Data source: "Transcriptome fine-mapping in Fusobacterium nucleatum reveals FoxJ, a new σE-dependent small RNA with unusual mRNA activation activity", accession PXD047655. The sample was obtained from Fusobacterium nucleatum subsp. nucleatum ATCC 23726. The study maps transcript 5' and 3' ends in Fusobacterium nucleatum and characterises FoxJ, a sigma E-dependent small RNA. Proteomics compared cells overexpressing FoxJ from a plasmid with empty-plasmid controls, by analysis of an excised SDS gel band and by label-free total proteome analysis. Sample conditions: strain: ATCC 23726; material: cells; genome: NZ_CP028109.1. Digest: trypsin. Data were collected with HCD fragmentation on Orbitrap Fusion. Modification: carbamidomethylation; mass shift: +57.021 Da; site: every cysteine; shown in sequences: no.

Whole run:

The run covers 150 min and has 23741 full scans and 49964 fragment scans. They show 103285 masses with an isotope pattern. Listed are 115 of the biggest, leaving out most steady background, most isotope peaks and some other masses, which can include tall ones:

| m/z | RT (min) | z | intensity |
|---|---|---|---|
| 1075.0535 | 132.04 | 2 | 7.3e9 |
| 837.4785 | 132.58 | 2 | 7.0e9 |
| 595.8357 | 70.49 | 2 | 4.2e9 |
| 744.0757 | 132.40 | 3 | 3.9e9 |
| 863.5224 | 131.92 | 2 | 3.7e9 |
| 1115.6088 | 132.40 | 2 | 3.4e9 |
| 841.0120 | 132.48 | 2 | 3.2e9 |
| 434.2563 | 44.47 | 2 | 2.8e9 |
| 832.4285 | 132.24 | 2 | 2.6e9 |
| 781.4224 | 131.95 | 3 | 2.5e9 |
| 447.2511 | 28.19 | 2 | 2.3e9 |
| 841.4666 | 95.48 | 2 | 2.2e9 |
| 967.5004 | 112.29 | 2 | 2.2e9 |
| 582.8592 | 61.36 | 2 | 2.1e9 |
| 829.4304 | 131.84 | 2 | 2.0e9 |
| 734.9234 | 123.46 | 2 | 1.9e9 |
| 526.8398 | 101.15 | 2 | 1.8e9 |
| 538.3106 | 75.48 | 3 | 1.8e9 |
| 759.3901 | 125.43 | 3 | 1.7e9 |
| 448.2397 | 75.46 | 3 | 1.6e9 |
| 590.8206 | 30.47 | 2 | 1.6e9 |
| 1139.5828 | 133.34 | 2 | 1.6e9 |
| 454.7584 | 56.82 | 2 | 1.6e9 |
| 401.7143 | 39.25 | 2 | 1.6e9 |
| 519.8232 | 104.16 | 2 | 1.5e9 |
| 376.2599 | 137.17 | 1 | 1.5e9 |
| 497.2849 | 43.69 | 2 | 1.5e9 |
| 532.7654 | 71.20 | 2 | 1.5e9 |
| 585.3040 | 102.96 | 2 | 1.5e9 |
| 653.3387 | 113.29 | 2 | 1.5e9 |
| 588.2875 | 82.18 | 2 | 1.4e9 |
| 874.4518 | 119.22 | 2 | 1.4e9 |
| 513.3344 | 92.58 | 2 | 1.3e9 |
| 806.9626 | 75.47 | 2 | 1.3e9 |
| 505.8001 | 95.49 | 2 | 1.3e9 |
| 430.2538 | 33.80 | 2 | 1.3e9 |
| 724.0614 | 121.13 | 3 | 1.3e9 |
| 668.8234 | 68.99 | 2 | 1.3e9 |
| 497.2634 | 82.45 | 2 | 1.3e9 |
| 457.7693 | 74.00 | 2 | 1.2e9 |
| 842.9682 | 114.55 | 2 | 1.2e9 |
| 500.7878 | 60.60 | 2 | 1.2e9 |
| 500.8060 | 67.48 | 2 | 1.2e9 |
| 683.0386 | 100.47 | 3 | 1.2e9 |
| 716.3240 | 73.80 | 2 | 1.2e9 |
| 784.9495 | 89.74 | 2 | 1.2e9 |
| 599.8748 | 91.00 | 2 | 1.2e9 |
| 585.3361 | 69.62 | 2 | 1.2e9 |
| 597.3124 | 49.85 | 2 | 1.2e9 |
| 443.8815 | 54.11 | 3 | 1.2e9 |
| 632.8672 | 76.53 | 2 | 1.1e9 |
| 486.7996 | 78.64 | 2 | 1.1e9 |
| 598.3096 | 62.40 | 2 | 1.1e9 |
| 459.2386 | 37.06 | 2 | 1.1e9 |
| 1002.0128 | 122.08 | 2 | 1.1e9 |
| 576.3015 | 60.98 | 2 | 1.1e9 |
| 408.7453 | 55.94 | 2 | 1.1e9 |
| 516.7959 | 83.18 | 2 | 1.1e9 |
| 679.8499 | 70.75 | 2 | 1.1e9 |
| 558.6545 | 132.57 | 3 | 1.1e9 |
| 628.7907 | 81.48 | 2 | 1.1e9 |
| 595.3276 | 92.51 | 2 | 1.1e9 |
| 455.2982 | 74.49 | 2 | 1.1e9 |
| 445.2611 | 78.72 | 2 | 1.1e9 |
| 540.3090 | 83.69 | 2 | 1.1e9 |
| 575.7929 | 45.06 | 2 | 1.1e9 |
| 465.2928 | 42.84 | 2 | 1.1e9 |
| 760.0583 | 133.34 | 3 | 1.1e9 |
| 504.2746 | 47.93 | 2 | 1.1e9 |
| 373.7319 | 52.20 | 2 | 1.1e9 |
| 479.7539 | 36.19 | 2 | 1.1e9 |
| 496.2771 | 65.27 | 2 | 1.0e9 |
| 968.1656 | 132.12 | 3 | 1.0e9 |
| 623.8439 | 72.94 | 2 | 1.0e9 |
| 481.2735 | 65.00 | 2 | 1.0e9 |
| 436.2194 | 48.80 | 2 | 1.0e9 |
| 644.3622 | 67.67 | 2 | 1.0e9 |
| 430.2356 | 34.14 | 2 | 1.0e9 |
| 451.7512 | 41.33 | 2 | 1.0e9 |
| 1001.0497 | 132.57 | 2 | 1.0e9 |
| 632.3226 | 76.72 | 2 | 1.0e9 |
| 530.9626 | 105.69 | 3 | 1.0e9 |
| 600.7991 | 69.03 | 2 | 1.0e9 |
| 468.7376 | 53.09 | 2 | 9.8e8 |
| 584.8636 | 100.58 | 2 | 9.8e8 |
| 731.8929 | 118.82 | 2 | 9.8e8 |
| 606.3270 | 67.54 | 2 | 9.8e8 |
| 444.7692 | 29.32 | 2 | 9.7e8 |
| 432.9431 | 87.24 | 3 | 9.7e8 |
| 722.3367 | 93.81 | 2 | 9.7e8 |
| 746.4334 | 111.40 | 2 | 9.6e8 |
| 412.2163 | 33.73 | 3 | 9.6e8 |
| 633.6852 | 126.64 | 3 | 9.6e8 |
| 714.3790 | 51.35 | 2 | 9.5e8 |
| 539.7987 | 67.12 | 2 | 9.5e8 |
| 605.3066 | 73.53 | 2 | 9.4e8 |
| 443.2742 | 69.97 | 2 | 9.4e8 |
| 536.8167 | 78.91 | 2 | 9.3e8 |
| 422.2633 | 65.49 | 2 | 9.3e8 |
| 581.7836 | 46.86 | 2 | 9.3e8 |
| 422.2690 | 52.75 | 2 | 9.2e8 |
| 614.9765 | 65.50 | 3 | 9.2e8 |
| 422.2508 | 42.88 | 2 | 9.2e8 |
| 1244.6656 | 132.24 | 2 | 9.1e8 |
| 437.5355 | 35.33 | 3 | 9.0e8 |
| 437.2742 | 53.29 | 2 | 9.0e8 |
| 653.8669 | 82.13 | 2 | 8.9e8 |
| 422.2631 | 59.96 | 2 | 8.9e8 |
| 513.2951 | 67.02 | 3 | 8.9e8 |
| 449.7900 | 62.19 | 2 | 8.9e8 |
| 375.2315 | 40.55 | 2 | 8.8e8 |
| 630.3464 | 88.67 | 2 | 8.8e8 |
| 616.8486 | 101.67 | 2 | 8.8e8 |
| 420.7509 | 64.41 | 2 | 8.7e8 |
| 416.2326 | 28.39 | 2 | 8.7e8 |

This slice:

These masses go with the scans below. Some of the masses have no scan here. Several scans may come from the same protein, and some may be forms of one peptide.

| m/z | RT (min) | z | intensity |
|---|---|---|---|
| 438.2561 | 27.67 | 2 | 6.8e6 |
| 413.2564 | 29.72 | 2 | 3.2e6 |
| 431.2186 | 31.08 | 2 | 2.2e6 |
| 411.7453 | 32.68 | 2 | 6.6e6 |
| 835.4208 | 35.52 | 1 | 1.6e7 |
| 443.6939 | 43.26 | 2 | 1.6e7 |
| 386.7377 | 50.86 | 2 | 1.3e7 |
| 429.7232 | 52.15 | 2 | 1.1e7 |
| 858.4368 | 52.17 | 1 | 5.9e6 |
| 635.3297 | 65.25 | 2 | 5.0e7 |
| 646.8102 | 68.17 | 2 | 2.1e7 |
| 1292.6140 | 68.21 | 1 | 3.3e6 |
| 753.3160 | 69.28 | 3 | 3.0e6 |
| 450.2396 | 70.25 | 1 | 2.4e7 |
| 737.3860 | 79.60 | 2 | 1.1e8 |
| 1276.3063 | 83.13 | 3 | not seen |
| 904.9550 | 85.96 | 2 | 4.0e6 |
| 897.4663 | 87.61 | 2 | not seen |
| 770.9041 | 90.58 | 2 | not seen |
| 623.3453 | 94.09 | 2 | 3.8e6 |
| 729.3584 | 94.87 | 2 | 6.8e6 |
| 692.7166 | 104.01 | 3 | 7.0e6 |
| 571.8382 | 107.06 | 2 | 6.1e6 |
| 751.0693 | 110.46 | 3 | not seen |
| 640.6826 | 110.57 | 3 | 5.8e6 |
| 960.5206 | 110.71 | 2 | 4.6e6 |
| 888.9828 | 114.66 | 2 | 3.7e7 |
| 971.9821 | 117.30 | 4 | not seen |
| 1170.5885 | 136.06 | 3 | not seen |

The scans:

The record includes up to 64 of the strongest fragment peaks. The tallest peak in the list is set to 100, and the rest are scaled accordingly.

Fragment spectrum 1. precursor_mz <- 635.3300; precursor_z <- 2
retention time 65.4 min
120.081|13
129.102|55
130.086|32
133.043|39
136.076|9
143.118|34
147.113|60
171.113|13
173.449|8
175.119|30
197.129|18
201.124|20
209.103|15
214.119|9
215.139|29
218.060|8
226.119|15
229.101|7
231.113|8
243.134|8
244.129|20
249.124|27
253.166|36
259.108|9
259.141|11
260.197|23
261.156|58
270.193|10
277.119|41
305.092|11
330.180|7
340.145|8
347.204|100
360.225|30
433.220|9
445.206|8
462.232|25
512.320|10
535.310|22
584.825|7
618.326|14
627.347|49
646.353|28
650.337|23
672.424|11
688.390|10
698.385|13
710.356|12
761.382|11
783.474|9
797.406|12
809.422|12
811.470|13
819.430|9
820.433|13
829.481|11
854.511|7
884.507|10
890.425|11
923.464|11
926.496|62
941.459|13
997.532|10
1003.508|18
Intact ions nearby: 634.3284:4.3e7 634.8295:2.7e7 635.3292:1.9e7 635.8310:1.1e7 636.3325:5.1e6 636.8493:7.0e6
Fragment ions:
| m/z | ion |
|---|---|
| 129.102 | y1-H2O |
| 130.086 | y1-NH3 |
| 147.113 | y1 |
| 215.139 | a2 |
| 243.134 | b2 |
| 260.197 | y2 |
| 433.220 | b4-H2O |
| 688.390 | y6 |
| 819.430 | y7 |
First choice: EIAHMVAEEIK
Assignment confidence: 90%

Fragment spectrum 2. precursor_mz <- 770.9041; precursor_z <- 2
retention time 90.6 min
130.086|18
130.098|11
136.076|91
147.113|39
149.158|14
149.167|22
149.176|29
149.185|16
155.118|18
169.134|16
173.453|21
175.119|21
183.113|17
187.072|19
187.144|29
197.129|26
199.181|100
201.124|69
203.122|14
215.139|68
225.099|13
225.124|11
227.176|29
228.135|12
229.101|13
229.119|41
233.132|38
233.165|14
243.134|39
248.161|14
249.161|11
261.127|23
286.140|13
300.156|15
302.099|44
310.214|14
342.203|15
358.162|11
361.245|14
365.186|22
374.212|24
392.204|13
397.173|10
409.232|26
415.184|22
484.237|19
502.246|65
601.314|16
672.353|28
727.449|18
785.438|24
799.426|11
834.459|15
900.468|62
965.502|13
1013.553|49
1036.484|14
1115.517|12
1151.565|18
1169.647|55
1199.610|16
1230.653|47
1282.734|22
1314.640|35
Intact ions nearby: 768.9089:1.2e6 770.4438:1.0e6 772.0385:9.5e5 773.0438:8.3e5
Fragment ions:
| m/z | ion |
|---|---|
| 130.086 | y1-NH3 |
| 147.113 | y1 |
| 199.181 | a2 |
| 227.176 | b2 |
| 261.127 | y2-NH3 |
| 286.140 | internal LDG |
| 300.156 | internal GEI |
| 302.099 | internal DGE |
| 342.203 | b3 |
| 358.162 | internal EID |
| 365.186 | y3 |
| 415.184 | internal LDGE |
| 484.237 | y4-H2O |
| 502.246 | y4 |
| 601.314 | y5 |
| 672.353 | y6 |
| 785.438 | y7 |
| 900.468 | y8 |
| 1013.553 | y9 |
| 1199.610 | y11 |
| 1314.640 | y12 |
First choice: LLDGEIDIAVHSMK
Assignment confidence: 99%

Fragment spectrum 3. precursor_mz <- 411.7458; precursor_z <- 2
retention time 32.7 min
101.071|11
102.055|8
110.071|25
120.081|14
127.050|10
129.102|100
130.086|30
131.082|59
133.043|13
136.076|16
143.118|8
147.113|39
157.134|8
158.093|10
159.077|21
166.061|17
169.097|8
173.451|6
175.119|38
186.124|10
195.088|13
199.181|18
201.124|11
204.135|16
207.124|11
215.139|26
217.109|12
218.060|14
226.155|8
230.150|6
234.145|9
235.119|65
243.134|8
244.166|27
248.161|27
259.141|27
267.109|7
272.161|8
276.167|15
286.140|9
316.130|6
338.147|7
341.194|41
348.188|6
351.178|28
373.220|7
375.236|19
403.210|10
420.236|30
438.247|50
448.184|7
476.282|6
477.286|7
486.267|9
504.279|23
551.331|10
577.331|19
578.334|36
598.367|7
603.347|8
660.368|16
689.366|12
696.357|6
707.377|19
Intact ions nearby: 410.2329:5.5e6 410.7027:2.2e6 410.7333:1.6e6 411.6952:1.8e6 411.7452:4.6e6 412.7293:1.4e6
Fragment ions:
| m/z | ion |
|---|---|
| 110.071 | imm H |
| 129.102 | y1-H2O |
| 130.086 | y1-NH3 |
| 131.082 | a2 |
| 147.113 | y1 |
| 159.077 | b2 |
| 186.124 | y2-H2O |
| 204.135 | y2 |
| 244.166 | a3 |
| 272.161 | b3 |
| 276.167 | y5(2+) |
| 341.194 | y3 |
| 420.236 | y4-H2O |
| 438.247 | y4 |
| 551.331 | y5 |
First choice: SAIIPHGK
Assignment confidence: 99%

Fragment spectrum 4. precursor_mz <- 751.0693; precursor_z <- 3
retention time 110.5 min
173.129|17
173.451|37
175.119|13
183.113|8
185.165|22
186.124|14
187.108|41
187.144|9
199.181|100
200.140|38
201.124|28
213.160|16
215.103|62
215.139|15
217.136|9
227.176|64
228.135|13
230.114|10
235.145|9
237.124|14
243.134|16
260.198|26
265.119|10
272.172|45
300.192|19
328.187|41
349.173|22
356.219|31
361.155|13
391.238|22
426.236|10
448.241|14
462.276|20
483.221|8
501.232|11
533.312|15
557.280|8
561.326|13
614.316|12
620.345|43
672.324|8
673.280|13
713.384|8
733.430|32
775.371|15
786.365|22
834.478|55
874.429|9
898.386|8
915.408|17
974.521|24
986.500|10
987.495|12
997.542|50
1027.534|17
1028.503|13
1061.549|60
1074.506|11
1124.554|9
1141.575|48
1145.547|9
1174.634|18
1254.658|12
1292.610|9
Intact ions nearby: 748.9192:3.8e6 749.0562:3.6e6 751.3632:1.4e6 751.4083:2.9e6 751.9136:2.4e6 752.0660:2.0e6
Fragment ions:
| m/z | ion |
|---|---|
| 199.181 | a2 |
| 227.176 | b2 |
| 230.114 | internal SAA |
| 260.198 | y2 |
| 356.219 | b3 |
| 361.155 | internal SAAM |
| 391.238 | y3 |
| 462.276 | y4 |
| 533.312 | y5 |
| 620.345 | y6 |
| 733.430 | y7 |
| 834.478 | y8 |
| 987.495 | b18-H2O(2+) |
| 997.542 | y9 |
| 1027.534 | b9 |
| 1124.554 | b10-NH3 |
| 1141.575 | b10 |
| 1254.658 | b11 |
First choice: ILELGKEDENIYTLSAAMIK
Assignment confidence: 99%
Probable co-eluting peptide: DVLLSGGDALLVSDK (2+, m/z 751.41): b2 215.103, b3 328.187, y3 349.173, y4 448.241, y5 561.326, y10 974.521, y11 1061.549, y12 1174.634

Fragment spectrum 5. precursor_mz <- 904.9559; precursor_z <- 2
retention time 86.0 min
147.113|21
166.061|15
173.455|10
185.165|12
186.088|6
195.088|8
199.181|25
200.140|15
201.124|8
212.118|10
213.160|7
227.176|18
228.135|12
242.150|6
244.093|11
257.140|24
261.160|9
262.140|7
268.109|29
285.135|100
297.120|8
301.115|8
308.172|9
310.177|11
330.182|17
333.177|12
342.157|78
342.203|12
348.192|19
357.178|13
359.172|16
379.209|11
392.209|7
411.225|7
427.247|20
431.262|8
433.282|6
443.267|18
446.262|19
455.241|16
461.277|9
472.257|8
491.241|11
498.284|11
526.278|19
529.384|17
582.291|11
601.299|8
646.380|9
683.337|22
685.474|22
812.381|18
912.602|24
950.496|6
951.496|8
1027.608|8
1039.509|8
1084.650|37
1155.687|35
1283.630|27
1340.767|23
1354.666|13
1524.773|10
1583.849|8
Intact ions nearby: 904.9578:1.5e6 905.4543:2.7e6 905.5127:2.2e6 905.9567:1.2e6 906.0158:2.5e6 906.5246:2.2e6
Fragment ions:
| m/z | ion |
|---|---|
| 147.113 | y1 |
| 242.150 | internal GIA |
| 257.140 | a2 |
| 285.135 | b2 |
| 308.172 | internal HGI |
| 310.177 | y2 |
| 342.157 | b3 |
| 357.178 | internal NIE |
| 359.172 | internal PFN |
| 379.209 | internal HGIA |
| 411.225 | y3 |
| 427.247 | a4 |
| 455.241 | b4 |
| 472.257 | internal PFNI |
| 498.284 | a5 |
| 526.278 | b5 |
| 582.291 | y5 |
| 601.299 | internal PFNIE |
| 683.337 | y6 |
| 812.381 | y7 |
| 1039.509 | y9 |
| 1283.630 | y11 |
| 1354.666 | y12 |
| 1524.773 | y14 |
First choice: FHGIAPFNIETGNTYK
Assignment confidence: 99%

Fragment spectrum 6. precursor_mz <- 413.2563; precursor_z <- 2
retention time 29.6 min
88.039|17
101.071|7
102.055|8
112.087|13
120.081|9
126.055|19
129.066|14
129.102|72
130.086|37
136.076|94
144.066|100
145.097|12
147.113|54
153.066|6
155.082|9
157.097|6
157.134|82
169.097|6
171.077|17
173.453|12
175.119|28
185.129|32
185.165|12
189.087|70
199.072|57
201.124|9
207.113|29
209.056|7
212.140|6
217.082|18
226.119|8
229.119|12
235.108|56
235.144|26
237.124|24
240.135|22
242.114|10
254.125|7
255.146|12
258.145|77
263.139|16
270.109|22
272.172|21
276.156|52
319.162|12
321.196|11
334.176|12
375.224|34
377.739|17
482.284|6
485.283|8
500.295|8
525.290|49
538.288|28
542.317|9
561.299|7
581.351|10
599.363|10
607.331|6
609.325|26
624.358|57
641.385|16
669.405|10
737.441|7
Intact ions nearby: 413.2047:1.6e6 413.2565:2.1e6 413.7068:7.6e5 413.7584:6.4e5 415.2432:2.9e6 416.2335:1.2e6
Fragment ions:
| m/z | ion |
|---|---|
| 112.087 | imm R-NH3 |
| 157.134 | a2 |
| 175.119 | y1 |
| 185.129 | b2 |
| 255.146 | y2-NH3 |
| 272.172 | y2 |
| 321.196 | y5(2+) |
| 377.739 | y6(2+) |
| 525.290 | y4-NH3 |
| 542.317 | y4 |
| 624.358 | y5-NH3 |
| 641.385 | y5 |
| 737.441 | y6-NH3 |
First choice: ALVNRPR
Assignment confidence: 99%

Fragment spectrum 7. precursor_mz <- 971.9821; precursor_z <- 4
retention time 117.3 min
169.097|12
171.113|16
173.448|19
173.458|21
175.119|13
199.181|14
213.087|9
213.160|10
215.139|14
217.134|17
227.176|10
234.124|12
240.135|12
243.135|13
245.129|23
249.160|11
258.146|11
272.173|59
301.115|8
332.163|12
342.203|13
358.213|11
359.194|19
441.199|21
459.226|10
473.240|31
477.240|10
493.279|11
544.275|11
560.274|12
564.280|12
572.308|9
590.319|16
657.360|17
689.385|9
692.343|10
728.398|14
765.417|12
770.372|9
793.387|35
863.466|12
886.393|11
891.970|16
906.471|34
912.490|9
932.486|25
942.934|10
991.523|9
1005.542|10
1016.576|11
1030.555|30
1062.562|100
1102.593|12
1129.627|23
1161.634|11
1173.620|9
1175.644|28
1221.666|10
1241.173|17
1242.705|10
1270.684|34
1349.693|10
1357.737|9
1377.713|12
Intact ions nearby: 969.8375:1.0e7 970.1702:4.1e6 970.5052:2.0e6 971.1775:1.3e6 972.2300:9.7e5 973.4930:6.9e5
Fragment ions:
| m/z | ion |
|---|---|
| 171.113 | b2 |
| 240.135 | b3-H2O |
| 258.146 | b3 |
| 332.163 | internal SPF |
| 358.213 | internal PFL |
| 359.194 | y3 |
| 473.240 | y4 |
| 544.275 | y5 |
| 657.360 | y6 |
| 728.398 | y7 |
| 932.486 | y9 |
| 1030.555 | y22-H2O(2+) |
| 1102.593 | y11 |
| 1173.620 | y12 |
| 1270.684 | y13 |
First choice: GLSPFLDPNESSYDHFISGHAGTALPAAVGFAIANPDK as its M+1 isotope
Assignment confidence: 85%

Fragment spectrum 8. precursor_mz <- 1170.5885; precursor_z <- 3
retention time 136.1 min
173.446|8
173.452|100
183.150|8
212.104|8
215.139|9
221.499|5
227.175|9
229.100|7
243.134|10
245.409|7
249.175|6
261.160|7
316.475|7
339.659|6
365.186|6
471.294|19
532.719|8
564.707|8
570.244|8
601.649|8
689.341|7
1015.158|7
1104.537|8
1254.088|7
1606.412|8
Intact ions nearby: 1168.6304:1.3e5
Fragment ions: nothing assigned
First choice: unidentified

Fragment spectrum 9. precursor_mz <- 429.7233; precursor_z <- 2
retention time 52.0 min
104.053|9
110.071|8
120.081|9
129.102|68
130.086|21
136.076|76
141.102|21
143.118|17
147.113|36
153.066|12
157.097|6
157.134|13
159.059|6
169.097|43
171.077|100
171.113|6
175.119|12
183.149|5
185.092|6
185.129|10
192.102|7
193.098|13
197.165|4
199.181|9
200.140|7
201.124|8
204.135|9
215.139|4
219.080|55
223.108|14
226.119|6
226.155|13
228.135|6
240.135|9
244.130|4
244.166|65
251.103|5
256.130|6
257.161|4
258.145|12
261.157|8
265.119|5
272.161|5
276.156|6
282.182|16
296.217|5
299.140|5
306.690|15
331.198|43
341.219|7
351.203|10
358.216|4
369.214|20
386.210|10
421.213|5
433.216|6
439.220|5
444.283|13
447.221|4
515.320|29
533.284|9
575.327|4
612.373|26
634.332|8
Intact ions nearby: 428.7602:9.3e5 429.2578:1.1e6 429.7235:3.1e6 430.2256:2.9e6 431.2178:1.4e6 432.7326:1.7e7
Fragment ions:
| m/z | ion |
|---|---|
| 104.053 | imm M |
| 129.102 | y1-H2O |
| 130.086 | y1-NH3 |
| 147.113 | y1 |
| 219.080 | a2 |
| 226.155 | y2-H2O |
| 244.166 | y2 |
| 272.161 | internal AIS |
| 282.182 | internal PAI |
| 306.690 | y6(2+) |
| 331.198 | y3 |
| 369.214 | internal PAIS |
| 421.213 | p-NH3(2+) |
| 444.283 | y4 |
| 515.320 | y5 |
| 612.373 | y6 |
First choice: DMPAISPK
Assignment confidence: 98%

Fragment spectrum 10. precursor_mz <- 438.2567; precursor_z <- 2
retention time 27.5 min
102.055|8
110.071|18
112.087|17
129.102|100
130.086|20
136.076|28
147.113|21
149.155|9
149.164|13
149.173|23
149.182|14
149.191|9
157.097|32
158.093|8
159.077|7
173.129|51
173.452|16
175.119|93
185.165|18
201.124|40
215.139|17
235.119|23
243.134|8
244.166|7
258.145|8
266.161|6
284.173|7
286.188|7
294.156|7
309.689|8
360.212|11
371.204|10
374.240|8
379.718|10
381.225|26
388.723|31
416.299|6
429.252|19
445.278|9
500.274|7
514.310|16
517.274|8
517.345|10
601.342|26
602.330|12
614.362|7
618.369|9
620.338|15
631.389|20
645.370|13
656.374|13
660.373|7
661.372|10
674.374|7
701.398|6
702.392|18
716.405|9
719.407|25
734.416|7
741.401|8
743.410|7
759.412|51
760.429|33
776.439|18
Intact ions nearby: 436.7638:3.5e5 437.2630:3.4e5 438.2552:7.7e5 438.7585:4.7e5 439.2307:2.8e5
Fragment ions:
| m/z | ion |
|---|---|
| 112.087 | imm R-NH3 |
| 129.102 | a2 |
| 157.097 | b2 |
| 158.093 | y1-NH3 |
| 159.077 | internal GT |
| 173.129 | internal SL-CO |
| 175.119 | y1 |
| 201.124 | internal SL |
| 258.145 | b3 |
| 309.689 | y5(2+) |
| 360.212 | y6(2+) |
| 379.718 | y7-H2O(2+) |
| 388.723 | y7(2+) |
| 429.252 | p-H2O(2+) |
| 514.310 | y4-NH3 |
| 601.342 | y5-NH3 |
| 618.369 | y5 |
| 701.398 | b7 |
| 702.392 | y6-NH3 |
| 759.412 | y7-NH3 |
| 776.439 | y7 |
First choice: VGTSSLRR
Assignment confidence: 95%

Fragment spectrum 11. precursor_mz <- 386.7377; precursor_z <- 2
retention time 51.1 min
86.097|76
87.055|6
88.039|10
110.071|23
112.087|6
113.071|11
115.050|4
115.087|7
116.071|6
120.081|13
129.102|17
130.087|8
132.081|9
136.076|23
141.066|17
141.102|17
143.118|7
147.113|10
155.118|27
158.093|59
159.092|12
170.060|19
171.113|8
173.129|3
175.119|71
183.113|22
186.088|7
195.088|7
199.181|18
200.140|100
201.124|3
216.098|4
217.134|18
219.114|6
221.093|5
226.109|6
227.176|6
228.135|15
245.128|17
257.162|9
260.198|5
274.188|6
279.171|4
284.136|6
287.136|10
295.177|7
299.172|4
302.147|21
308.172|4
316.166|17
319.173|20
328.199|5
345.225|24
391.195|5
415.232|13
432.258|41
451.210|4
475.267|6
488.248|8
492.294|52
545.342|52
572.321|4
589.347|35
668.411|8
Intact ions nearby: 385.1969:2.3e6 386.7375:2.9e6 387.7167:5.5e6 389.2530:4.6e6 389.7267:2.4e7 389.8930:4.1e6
Fragment ions:
| m/z | ion |
|---|---|
| 86.097 | imm L/I |
| 87.055 | a1 |
| 112.087 | imm R-NH3 |
| 143.118 | internal IG-CO |
| 158.093 | y1-NH3 |
| 171.113 | internal IG |
| 175.119 | y1 |
| 199.181 | internal II-CO |
| 200.140 | a2 |
| 227.176 | internal II |
| 228.135 | b2 |
| 245.128 | y2-NH3 |
| 302.147 | y3-NH3 |
| 319.173 | y3 |
| 415.232 | y4-NH3 |
| 432.258 | y4 |
| 545.342 | y5 |
First choice: NIIIGSR
Assignment confidence: 75%
Other candidates: NIISLGR (confidence 15%)
Different peptides fit this precursor.

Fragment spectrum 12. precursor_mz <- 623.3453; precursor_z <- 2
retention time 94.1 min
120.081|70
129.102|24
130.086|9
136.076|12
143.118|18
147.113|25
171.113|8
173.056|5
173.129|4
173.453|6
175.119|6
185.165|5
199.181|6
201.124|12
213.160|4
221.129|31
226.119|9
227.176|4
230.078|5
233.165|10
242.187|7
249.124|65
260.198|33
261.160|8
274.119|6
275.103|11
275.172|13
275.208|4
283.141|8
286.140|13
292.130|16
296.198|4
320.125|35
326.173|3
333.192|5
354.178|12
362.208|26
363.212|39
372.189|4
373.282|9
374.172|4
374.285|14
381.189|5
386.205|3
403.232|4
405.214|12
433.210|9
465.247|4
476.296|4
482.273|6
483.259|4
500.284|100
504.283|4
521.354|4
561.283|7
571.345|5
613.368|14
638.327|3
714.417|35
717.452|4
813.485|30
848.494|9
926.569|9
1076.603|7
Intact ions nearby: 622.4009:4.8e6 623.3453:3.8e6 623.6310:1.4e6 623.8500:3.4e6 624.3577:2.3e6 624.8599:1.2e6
Fragment ions:
| m/z | ion |
|---|---|
| 120.081 | imm F |
| 129.102 | y1-H2O |
| 130.086 | y1-NH3 |
| 147.113 | y1 |
| 173.056 | b2 |
| 185.165 | internal LV-CO |
| 201.124 | y2-NH3 |
| 213.160 | internal LV |
| 226.119 | internal PQ |
| 233.165 | internal FL-CO |
| 261.160 | internal FL |
| 275.172 | y3 |
| 283.141 | internal PQG |
| 292.130 | a3 |
| 320.125 | b3 |
| 354.178 | internal PQGA |
| 386.205 | y4-NH3 |
| 403.232 | y4 |
| 405.214 | a4 |
| 433.210 | b4 |
| 483.259 | y5-NH3 |
| 500.284 | y5 |
| 613.368 | y6 |
| 714.417 | y7 |
| 813.485 | y8 |
| 926.569 | y9 |
First choice: N[Deamidated]GFLVTLPQGAK
Assignment confidence: 98%

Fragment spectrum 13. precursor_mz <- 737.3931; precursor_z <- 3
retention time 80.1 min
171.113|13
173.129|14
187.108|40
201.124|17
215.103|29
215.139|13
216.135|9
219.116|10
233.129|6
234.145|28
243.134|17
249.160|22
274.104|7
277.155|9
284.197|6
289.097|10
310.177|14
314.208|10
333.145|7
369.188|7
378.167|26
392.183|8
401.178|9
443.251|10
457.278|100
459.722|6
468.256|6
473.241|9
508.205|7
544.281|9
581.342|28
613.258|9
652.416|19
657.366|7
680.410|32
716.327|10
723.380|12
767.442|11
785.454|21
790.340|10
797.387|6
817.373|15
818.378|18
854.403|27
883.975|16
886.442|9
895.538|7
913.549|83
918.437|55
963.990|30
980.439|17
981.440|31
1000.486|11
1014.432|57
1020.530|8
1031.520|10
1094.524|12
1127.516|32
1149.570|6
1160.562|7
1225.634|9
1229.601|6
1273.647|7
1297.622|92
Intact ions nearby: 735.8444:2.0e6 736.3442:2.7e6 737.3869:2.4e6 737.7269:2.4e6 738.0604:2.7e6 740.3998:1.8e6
Fragment ions:
| m/z | ion |
|---|---|
| 171.113 | b2 |
| 215.139 | y4-NH3(2+) |
| 216.135 | y2-H2O |
| 234.145 | y2 |
| 284.197 | b3 |
| 289.097 | internal CGA |
| 369.188 | internal PDR |
| 401.178 | internal DRE |
| 457.278 | y8(2+) |
| 468.256 | internal PRDV |
| 581.342 | internal PRDVL |
| 613.258 | internal PDRED |
| 657.366 | y11(2+) |
| 680.410 | internal PRDVLV |
| 883.975 | y16(2+) |
| 895.538 | y8-H2O |
| 913.549 | y8 |
| 963.990 | y17(2+) |
| 1020.530 | y18(2+) |
| 1297.622 | b12 |
First choice: GLICGAIPDREDPRDVLVSK
Assignment confidence: 90%
Probable co-eluting peptide: DVYLYTGDAYYK (2+, m/z 735.84): b2 215.103, y2 310.177, b3 378.167, y3 473.241, y4 544.281, y6 716.327, y7 817.373, y8 980.439

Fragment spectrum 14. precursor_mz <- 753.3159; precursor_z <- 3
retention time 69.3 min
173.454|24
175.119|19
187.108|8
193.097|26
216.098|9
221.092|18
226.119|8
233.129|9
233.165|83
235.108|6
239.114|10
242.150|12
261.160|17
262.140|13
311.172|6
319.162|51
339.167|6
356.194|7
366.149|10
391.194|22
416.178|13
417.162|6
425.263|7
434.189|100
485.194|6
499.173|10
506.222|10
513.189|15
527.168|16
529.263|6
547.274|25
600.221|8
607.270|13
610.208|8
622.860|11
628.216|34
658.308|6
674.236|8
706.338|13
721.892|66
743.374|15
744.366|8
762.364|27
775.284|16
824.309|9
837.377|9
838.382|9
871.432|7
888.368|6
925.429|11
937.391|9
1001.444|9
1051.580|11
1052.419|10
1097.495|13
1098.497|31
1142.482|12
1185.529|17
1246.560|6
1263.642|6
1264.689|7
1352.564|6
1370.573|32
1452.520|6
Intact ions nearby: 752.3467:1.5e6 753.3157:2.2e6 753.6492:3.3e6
Fragment ions:
| m/z | ion |
|---|---|
| 216.098 | internal SQ |
| 233.165 | a2 |
| 239.114 | internal HT |
| 242.150 | internal QI |
| 261.160 | b2 |
| 262.140 | y2 |
| 319.162 | y3 |
| 416.178 | y4-H2O |
| 417.162 | y4-NH3 |
| 434.189 | y4 |
| 529.263 | y5-H2O |
| 547.274 | y5 |
| 658.308 | y6-NH3 |
| 762.364 | y7 |
| 888.368 | b8 |
| 925.429 | y8 |
| 1142.482 | y10 |
| 1352.564 | y12-H2O |
| 1370.573 | y12 |
First choice: IFDGGCHTPMGCYSQIN[Deamidated]GDK
Assignment confidence: 90%

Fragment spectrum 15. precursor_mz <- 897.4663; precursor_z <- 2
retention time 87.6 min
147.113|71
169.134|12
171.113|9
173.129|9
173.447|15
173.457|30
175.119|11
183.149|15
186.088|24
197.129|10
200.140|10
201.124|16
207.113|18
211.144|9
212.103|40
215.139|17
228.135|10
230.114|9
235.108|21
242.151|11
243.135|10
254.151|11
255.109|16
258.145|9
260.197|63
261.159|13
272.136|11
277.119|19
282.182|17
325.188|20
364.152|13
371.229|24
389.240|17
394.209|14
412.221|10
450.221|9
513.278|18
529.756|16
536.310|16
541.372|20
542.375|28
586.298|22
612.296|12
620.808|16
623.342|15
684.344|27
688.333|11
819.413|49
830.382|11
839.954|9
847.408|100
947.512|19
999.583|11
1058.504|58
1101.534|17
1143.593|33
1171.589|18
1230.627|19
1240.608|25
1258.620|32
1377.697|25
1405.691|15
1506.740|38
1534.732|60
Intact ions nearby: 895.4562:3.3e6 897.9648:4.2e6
Fragment ions:
| m/z | ion |
|---|---|
| 147.113 | y1 |
| 173.129 | internal LS-CO |
| 186.088 | internal QG |
| 200.140 | internal NL-CO |
| 201.124 | internal LS |
| 207.113 | internal SF-CO |
| 212.103 | internal PN |
| 215.139 | internal EI-CO |
| 228.135 | internal NL |
| 235.108 | internal SF |
| 242.151 | internal LQ |
| 243.135 | internal EI |
| 255.109 | b2-NH3 |
| 260.197 | y2 |
| 272.136 | b2 |
| 277.119 | internal FE |
| 325.188 | internal PNL |
| 364.152 | internal SFE |
| 371.229 | y3-H2O |
| 389.240 | y3 |
| 412.221 | internal PNLS |
| 513.278 | b4 |
| 529.756 | b9(2+) |
| 536.310 | y4 |
| 586.298 | b10(2+) |
| 620.808 | b11-H2O(2+) |
| 623.342 | y5 |
| 684.344 | b6 |
| 688.333 | internal PNLSFE |
| 819.413 | a7 |
| 830.382 | b7-NH3 |
| 839.954 | y14(2+) |
| 847.408 | b7 |
| 1058.504 | b9 |
| 1143.593 | a10 |
| 1171.589 | b10 |
| 1230.627 | a11 |
| 1240.608 | b11-H2O |
| 1258.620 | b11 |
| 1377.697 | a12 |
| 1405.691 | b12 |
| 1506.740 | a13 |
| 1534.732 | b13 |
First choice: DRLQGNYPNLSFEIK
Assignment confidence: 99%

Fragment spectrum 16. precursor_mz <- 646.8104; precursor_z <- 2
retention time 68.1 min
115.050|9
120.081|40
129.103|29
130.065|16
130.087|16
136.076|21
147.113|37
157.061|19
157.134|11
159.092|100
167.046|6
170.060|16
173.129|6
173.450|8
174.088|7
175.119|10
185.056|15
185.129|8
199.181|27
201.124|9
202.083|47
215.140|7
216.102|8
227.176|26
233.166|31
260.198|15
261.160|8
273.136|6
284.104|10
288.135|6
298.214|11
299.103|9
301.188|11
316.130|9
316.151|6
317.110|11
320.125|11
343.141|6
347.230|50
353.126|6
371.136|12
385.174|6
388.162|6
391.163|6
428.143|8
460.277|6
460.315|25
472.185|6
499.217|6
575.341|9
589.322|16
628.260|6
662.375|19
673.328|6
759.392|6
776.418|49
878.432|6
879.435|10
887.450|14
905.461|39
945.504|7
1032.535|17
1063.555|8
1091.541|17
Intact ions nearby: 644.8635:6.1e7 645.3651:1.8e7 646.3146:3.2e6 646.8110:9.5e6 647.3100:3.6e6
Fragment ions:
| m/z | ion |
|---|---|
| 129.103 | y1-H2O |
| 130.087 | y1-NH3 |
| 147.113 | y1 |
| 159.092 | imm W |
| 173.129 | internal IS-CO |
| 174.088 | a2 |
| 185.056 | b2-NH3 |
| 201.124 | internal IS |
| 202.083 | b2 |
| 260.198 | y2 |
| 288.135 | internal WE-CO |
| 316.130 | internal WE |
| 316.151 | internal SDI |
| 317.110 | internal NSD |
| 347.230 | y3 |
| 371.136 | b3-NH3 |
| 388.162 | b3 |
| 460.315 | y4 |
| 575.341 | y5 |
| 662.375 | y6 |
| 759.392 | y7-NH3 |
| 776.418 | y7 |
| 887.450 | y8-H2O |
| 905.461 | y8 |
| 1091.541 | y9 |
First choice: SNWENSDISLK
Assignment confidence: 99%

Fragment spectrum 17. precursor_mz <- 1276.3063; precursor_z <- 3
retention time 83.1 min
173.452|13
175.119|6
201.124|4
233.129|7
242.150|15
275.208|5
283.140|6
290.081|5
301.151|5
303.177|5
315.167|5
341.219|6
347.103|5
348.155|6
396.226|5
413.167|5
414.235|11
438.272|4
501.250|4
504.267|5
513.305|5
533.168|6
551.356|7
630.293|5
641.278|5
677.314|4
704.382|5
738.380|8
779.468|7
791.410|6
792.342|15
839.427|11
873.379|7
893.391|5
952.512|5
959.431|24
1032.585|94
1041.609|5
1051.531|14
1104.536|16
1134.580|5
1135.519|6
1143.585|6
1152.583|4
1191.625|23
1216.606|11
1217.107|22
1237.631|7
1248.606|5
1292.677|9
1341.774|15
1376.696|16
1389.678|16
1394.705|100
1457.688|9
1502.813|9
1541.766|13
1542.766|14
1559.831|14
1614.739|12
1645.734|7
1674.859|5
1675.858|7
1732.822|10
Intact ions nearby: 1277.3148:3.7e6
Fragment ions: nothing assigned
First choice: unknown

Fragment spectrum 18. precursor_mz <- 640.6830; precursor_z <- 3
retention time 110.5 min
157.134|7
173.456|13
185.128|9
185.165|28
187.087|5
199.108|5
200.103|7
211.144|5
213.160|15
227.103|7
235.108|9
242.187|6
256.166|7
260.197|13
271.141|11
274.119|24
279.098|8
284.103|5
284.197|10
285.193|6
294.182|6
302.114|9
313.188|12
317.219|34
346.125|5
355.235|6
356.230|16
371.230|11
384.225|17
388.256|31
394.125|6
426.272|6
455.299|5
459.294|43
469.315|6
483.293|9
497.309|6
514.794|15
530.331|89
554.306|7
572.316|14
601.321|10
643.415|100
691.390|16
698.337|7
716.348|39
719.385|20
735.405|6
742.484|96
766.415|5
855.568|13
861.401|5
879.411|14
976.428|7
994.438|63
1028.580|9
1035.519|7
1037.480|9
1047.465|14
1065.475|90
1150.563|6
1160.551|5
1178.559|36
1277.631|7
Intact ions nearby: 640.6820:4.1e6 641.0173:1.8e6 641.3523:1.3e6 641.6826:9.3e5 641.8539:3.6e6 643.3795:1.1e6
Fragment ions:
| m/z | ion |
|---|---|
| 157.134 | internal AI-CO |
| 185.128 | internal AI |
| 185.165 | internal IV-CO |
| 200.103 | internal AAG |
| 213.160 | internal IV |
| 242.187 | b2 |
| 256.166 | internal LAA |
| 260.197 | y2 |
| 271.141 | internal AAAG |
| 279.098 | internal DY |
| 284.197 | internal AIV |
| 313.188 | internal AAGL |
| 317.219 | y3 |
| 346.125 | internal TED |
| 355.235 | internal VLAA |
| 371.230 | b3 |
| 388.256 | y4 |
| 394.125 | internal DYD |
| 459.294 | y5 |
| 530.331 | y6 |
| 601.321 | b5 |
| 643.415 | y7 |
| 698.337 | b6-H2O |
| 716.348 | b6 |
| 742.484 | y8 |
| 855.568 | y9 |
| 861.401 | b7-H2O |
| 879.411 | b7 |
| 976.428 | b8-H2O |
| 994.438 | b8 |
| 1037.480 | a9 |
| 1047.465 | b9-H2O |
| 1065.475 | b9 |
| 1150.563 | a10 |
| 1160.551 | b10-H2O |
| 1178.559 | b10 |
| 1277.631 | b11 |
First choice: KLETEDYDAIVLAAAGLK
Assignment confidence: 99%

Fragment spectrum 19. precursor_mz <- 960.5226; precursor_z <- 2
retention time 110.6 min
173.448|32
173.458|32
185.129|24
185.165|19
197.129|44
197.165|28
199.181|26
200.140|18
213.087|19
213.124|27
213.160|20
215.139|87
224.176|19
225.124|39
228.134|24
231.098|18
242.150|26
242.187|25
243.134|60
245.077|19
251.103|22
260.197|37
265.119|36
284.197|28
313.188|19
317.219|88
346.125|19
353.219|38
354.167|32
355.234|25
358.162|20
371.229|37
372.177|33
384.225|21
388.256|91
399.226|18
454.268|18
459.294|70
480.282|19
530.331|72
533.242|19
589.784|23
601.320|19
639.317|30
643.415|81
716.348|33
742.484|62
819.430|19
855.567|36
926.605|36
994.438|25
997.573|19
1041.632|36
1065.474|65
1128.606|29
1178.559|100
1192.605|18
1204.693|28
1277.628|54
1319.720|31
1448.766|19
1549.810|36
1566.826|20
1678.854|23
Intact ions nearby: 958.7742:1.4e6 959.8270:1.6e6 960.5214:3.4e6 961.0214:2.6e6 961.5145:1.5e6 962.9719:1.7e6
The same neutral mass as scan 18, at another charge and at about the same time. Shared peaks include scan 18's y2, y3, y4, y5, y6, y7, y8 and y9.
Fragment ions:
| m/z | ion |
|---|---|
| 185.129 | internal AI |
| 185.165 | internal IV-CO |
| 213.087 | internal ET-H2O |
| 213.160 | internal IV |
| 215.139 | internal LE-CO |
| 224.176 | b2-H2O |
| 225.124 | internal LE-H2O |
| 231.098 | internal ET |
| 242.150 | internal AGL |
| 242.187 | b2 |
| 243.134 | internal LE |
| 245.077 | internal ED |
| 260.197 | y2 |
| 284.197 | internal AIV |
| 313.188 | internal AAGL |
| 317.219 | y3 |
| 346.125 | internal TED |
| 353.219 | b3-H2O |
| 355.234 | internal VLAA |
| 371.229 | b3 |
| 388.256 | y4 |
| 399.226 | internal DAIV |
| 454.268 | b4-H2O |
| 459.294 | y5 |
| 530.331 | y6 |
| 533.242 | b9(2+) |
| 589.784 | b10(2+) |
| 601.320 | b5 |
| 639.317 | b11(2+) |
| 643.415 | y7 |
| 716.348 | b6 |
| 742.484 | y8 |
| 855.567 | y9 |
| 926.605 | y10 |
| 994.438 | b8 |
| 1041.632 | y11 |
| 1065.474 | b9 |
| 1178.559 | b10 |
| 1204.693 | y12 |
| 1277.628 | b11 |
| 1319.720 | y13 |
| 1448.766 | y14 |
| 1549.810 | y15 |
| 1678.854 | y16 |
First choice: KLETEDYDAIVLAAAGLK
Assignment confidence: 99%

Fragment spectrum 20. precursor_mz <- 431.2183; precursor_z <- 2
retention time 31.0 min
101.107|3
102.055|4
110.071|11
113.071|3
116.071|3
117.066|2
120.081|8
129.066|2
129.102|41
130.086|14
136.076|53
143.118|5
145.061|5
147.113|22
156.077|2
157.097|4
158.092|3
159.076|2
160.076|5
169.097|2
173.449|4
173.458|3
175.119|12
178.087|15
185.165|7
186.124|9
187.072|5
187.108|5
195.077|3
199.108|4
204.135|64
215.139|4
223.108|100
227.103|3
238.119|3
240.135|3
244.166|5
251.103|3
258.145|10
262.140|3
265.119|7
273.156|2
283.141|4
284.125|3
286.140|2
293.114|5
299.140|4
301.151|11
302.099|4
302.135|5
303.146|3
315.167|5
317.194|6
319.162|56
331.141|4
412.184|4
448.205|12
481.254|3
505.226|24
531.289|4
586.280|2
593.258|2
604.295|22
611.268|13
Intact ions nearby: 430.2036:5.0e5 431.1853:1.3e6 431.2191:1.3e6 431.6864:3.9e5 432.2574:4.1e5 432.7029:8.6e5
Fragment ions:
| m/z | ion |
|---|---|
| 101.107 | imm K |
| 102.055 | imm E |
| 117.066 | a2 |
| 129.102 | y1-H2O |
| 130.086 | y1-NH3 |
| 145.061 | b2 |
| 147.113 | y1 |
| 186.124 | y2-H2O |
| 187.108 | y2-NH3 |
| 204.135 | y2 |
| 240.135 | b3-H2O |
| 258.145 | b3 |
| 286.140 | internal VGE |
| 301.151 | y3-H2O |
| 302.099 | internal GED |
| 302.135 | y3-NH3 |
| 319.162 | y3 |
| 448.205 | y4 |
| 505.226 | y5 |
| 586.280 | y6-H2O |
| 604.295 | y6 |
First choice: SGIVGEDGK
Assignment confidence: 99%

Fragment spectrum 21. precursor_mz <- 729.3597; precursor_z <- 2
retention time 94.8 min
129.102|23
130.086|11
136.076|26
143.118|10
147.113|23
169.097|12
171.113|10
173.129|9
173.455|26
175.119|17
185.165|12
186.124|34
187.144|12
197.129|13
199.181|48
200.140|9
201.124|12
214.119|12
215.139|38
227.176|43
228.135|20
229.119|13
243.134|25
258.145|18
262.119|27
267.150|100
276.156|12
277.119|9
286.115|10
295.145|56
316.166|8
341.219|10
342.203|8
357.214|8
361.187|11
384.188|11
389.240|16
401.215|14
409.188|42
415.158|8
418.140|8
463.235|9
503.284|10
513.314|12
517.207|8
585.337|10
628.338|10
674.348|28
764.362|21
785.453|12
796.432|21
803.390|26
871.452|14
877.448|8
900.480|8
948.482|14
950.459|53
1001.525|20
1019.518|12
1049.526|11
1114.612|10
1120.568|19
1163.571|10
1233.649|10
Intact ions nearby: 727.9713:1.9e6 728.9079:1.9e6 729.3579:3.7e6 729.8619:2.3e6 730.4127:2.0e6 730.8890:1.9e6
Fragment ions:
| m/z | ion |
|---|---|
| 129.102 | y1-H2O |
| 130.086 | y1-NH3 |
| 147.113 | y1 |
| 258.145 | y2-H2O |
| 267.150 | a2 |
| 276.156 | y2 |
| 286.115 | internal GNN |
| 295.145 | b2 |
| 361.187 | internal FNV |
| 389.240 | y3 |
| 409.188 | b3 |
| 415.158 | internal EGNN |
| 503.284 | y4 |
| 674.348 | y6 |
| 803.390 | y7 |
| 950.459 | y8 |
| 1049.526 | y9 |
| 1163.571 | y10 |
First choice: FFNVFEGNNIEK
Assignment confidence: 99%

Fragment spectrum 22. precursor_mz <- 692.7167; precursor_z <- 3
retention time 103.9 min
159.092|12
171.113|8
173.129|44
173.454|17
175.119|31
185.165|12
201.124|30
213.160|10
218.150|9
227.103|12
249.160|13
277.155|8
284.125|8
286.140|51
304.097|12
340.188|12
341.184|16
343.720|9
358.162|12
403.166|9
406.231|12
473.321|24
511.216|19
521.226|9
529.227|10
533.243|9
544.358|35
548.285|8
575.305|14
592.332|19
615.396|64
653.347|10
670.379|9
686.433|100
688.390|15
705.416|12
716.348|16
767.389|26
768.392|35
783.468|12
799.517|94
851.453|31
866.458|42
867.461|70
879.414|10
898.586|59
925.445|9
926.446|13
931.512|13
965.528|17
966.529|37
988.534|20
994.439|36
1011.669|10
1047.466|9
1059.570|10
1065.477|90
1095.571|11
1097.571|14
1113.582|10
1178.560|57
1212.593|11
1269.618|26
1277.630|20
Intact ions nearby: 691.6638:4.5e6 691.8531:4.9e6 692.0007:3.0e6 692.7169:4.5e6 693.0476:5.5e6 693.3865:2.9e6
Compared with scan 19, the neutral mass is about 156.10 Da heavier. Shared peaks include that scan's b6, b8, b9, b9(2+), b10 and b11. Shifted by that mass: scan 19's y3 to 473.321 (y4 here), y4 to 544.358 (y5 here), y5 to 615.396 (y6 here), y6 to 686.433 (y7 here), y7 to 799.517 (y8 here).
Fragment ions:
| m/z | ion |
|---|---|
| 175.119 | y1 |
| 185.165 | internal IV-CO |
| 213.160 | internal IV |
| 343.720 | y7(2+) |
| 473.321 | y4 |
| 533.243 | b9(2+) |
| 544.358 | y5 |
| 615.396 | y6 |
| 686.433 | y7 |
| 716.348 | b6 |
| 799.517 | y8 |
| 879.414 | b7 |
| 898.586 | y9 |
| 965.528 | y18-H2O(2+) |
| 994.439 | b8 |
| 1011.669 | y10 |
| 1047.466 | b9-H2O |
| 1065.477 | b9 |
| 1178.560 | b10 |
| 1277.630 | b11 |
First choice: KLETEDYDAIVLAAAGLKR
Assignment confidence: 99%
Probable co-eluting peptide: IGDMVVNSLMFR (2+, m/z 691.35): b2 171.113, b3 286.140, y5 653.347, y6 767.389, y7 866.458

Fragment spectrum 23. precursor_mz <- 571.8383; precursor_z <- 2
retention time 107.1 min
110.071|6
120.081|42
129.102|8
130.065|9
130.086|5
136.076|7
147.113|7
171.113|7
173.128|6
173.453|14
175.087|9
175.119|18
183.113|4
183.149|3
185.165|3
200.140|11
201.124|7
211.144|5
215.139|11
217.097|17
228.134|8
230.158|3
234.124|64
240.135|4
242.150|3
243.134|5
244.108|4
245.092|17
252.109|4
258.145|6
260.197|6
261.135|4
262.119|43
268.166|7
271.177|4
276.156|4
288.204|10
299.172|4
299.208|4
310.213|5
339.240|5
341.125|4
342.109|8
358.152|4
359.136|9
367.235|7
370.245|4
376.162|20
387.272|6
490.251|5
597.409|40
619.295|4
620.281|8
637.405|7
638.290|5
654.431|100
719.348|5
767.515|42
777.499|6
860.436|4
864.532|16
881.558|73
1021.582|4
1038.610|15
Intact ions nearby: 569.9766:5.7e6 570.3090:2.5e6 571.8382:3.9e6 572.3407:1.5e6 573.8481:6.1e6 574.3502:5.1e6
Fragment ions:
| m/z | ion |
|---|---|
| 120.081 | imm F |
| 171.113 | internal LG |
| 175.119 | y1 |
| 183.149 | internal PL-CO |
| 200.140 | internal NL-CO |
| 211.144 | internal PL |
| 228.134 | internal NL |
| 234.124 | a2 |
| 244.108 | b2-H2O |
| 245.092 | b2-NH3 |
| 262.119 | b2 |
| 268.166 | internal LGP |
| 271.177 | y2-NH3 |
| 288.204 | y2 |
| 299.208 | y5(2+) |
| 310.213 | internal PLV |
| 358.152 | b3-H2O |
| 359.136 | b3-NH3 |
| 367.235 | internal GPLV |
| 370.245 | y3-NH3 |
| 376.162 | b3 |
| 387.272 | y3 |
| 597.409 | y5 |
| 637.405 | y6-NH3 |
| 654.431 | y6 |
| 767.515 | y7 |
| 864.532 | y8-NH3 |
| 881.558 | y8 |
First choice: NFNLGPLVIR
Assignment confidence: 99%

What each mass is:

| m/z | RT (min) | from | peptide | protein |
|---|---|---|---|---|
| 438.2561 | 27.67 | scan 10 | VGTSSLRR | hemC |
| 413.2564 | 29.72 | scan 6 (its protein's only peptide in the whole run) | ALVNRPR | WYL domain-containing protein (D5R9Y2) (rests on one peptide) |
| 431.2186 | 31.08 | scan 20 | SGIVGEDGK | dxs |
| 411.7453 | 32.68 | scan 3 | SAIIPHGK | dxs |
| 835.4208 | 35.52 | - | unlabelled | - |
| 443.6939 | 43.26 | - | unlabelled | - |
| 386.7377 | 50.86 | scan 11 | NIIIGSR (uncertain) | hemC, if the peptide is right |
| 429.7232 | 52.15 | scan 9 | DMPAISPK | hemC |
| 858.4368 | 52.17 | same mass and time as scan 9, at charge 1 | DMPAISPK | hemC |
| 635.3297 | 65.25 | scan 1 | EIAHMVAEEIK | hemC |
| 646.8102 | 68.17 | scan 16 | SNWENSDISLK | hemC |
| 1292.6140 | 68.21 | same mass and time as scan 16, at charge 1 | SNWENSDISLK | hemC |
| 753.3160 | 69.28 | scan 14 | IFDGGCHTPMGCYSQIN[Deamidated]GDK | hemC |
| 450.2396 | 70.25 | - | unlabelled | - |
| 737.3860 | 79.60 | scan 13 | GLICGAIPDREDPRDVLVSK | hemC |
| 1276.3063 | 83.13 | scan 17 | unlabelled | - |
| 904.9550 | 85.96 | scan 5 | FHGIAPFNIETGNTYK | dxs |
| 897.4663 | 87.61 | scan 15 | DRLQGNYPNLSFEIK | hemC |
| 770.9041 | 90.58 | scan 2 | LLDGEIDIAVHSMK | hemC |
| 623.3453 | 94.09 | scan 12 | N[Deamidated]GFLVTLPQGAK | hemC |
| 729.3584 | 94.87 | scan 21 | FFNVFEGNNIEK | dxs |
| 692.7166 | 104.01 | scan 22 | KLETEDYDAIVLAAAGLKR | hemC |
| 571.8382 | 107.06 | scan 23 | NFNLGPLVIR | dxs |
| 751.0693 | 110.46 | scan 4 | ILELGKEDENIYTLSAAMIK | dxs |
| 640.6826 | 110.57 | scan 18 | KLETEDYDAIVLAAAGLK | hemC |
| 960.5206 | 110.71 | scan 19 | KLETEDYDAIVLAAAGLK | hemC |
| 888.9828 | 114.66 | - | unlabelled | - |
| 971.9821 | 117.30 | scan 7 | GLSPFLDPNESSYDHFISGHAGTALPAAVGFAIANPDK as its M+1 isotope | dxs |
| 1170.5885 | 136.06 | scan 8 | unlabelled | - |

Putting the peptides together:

- Scans 1, 2, 9, 10, 12, 13, 14, 15, 16, 18, 19 and 22: 11 peptides of Porphobilinogen deaminase (hemC, D5RAQ3). These scans cover residues 24-38, 50-60, 71-132, 158-176, 237-256 and 283-293 of its 298 residues. Scan 11 may belong here too.
- Scans 3, 4, 5, 7, 20, 21 and 23: 7 peptides of 1-deoxy-D-xylulose-5-phosphate synthase (dxs, Q8R639). These scans cover residues 80-117, 226-237, 274-289, 302-321, 394-402, 439-448 and 565-572 of its 600 residues.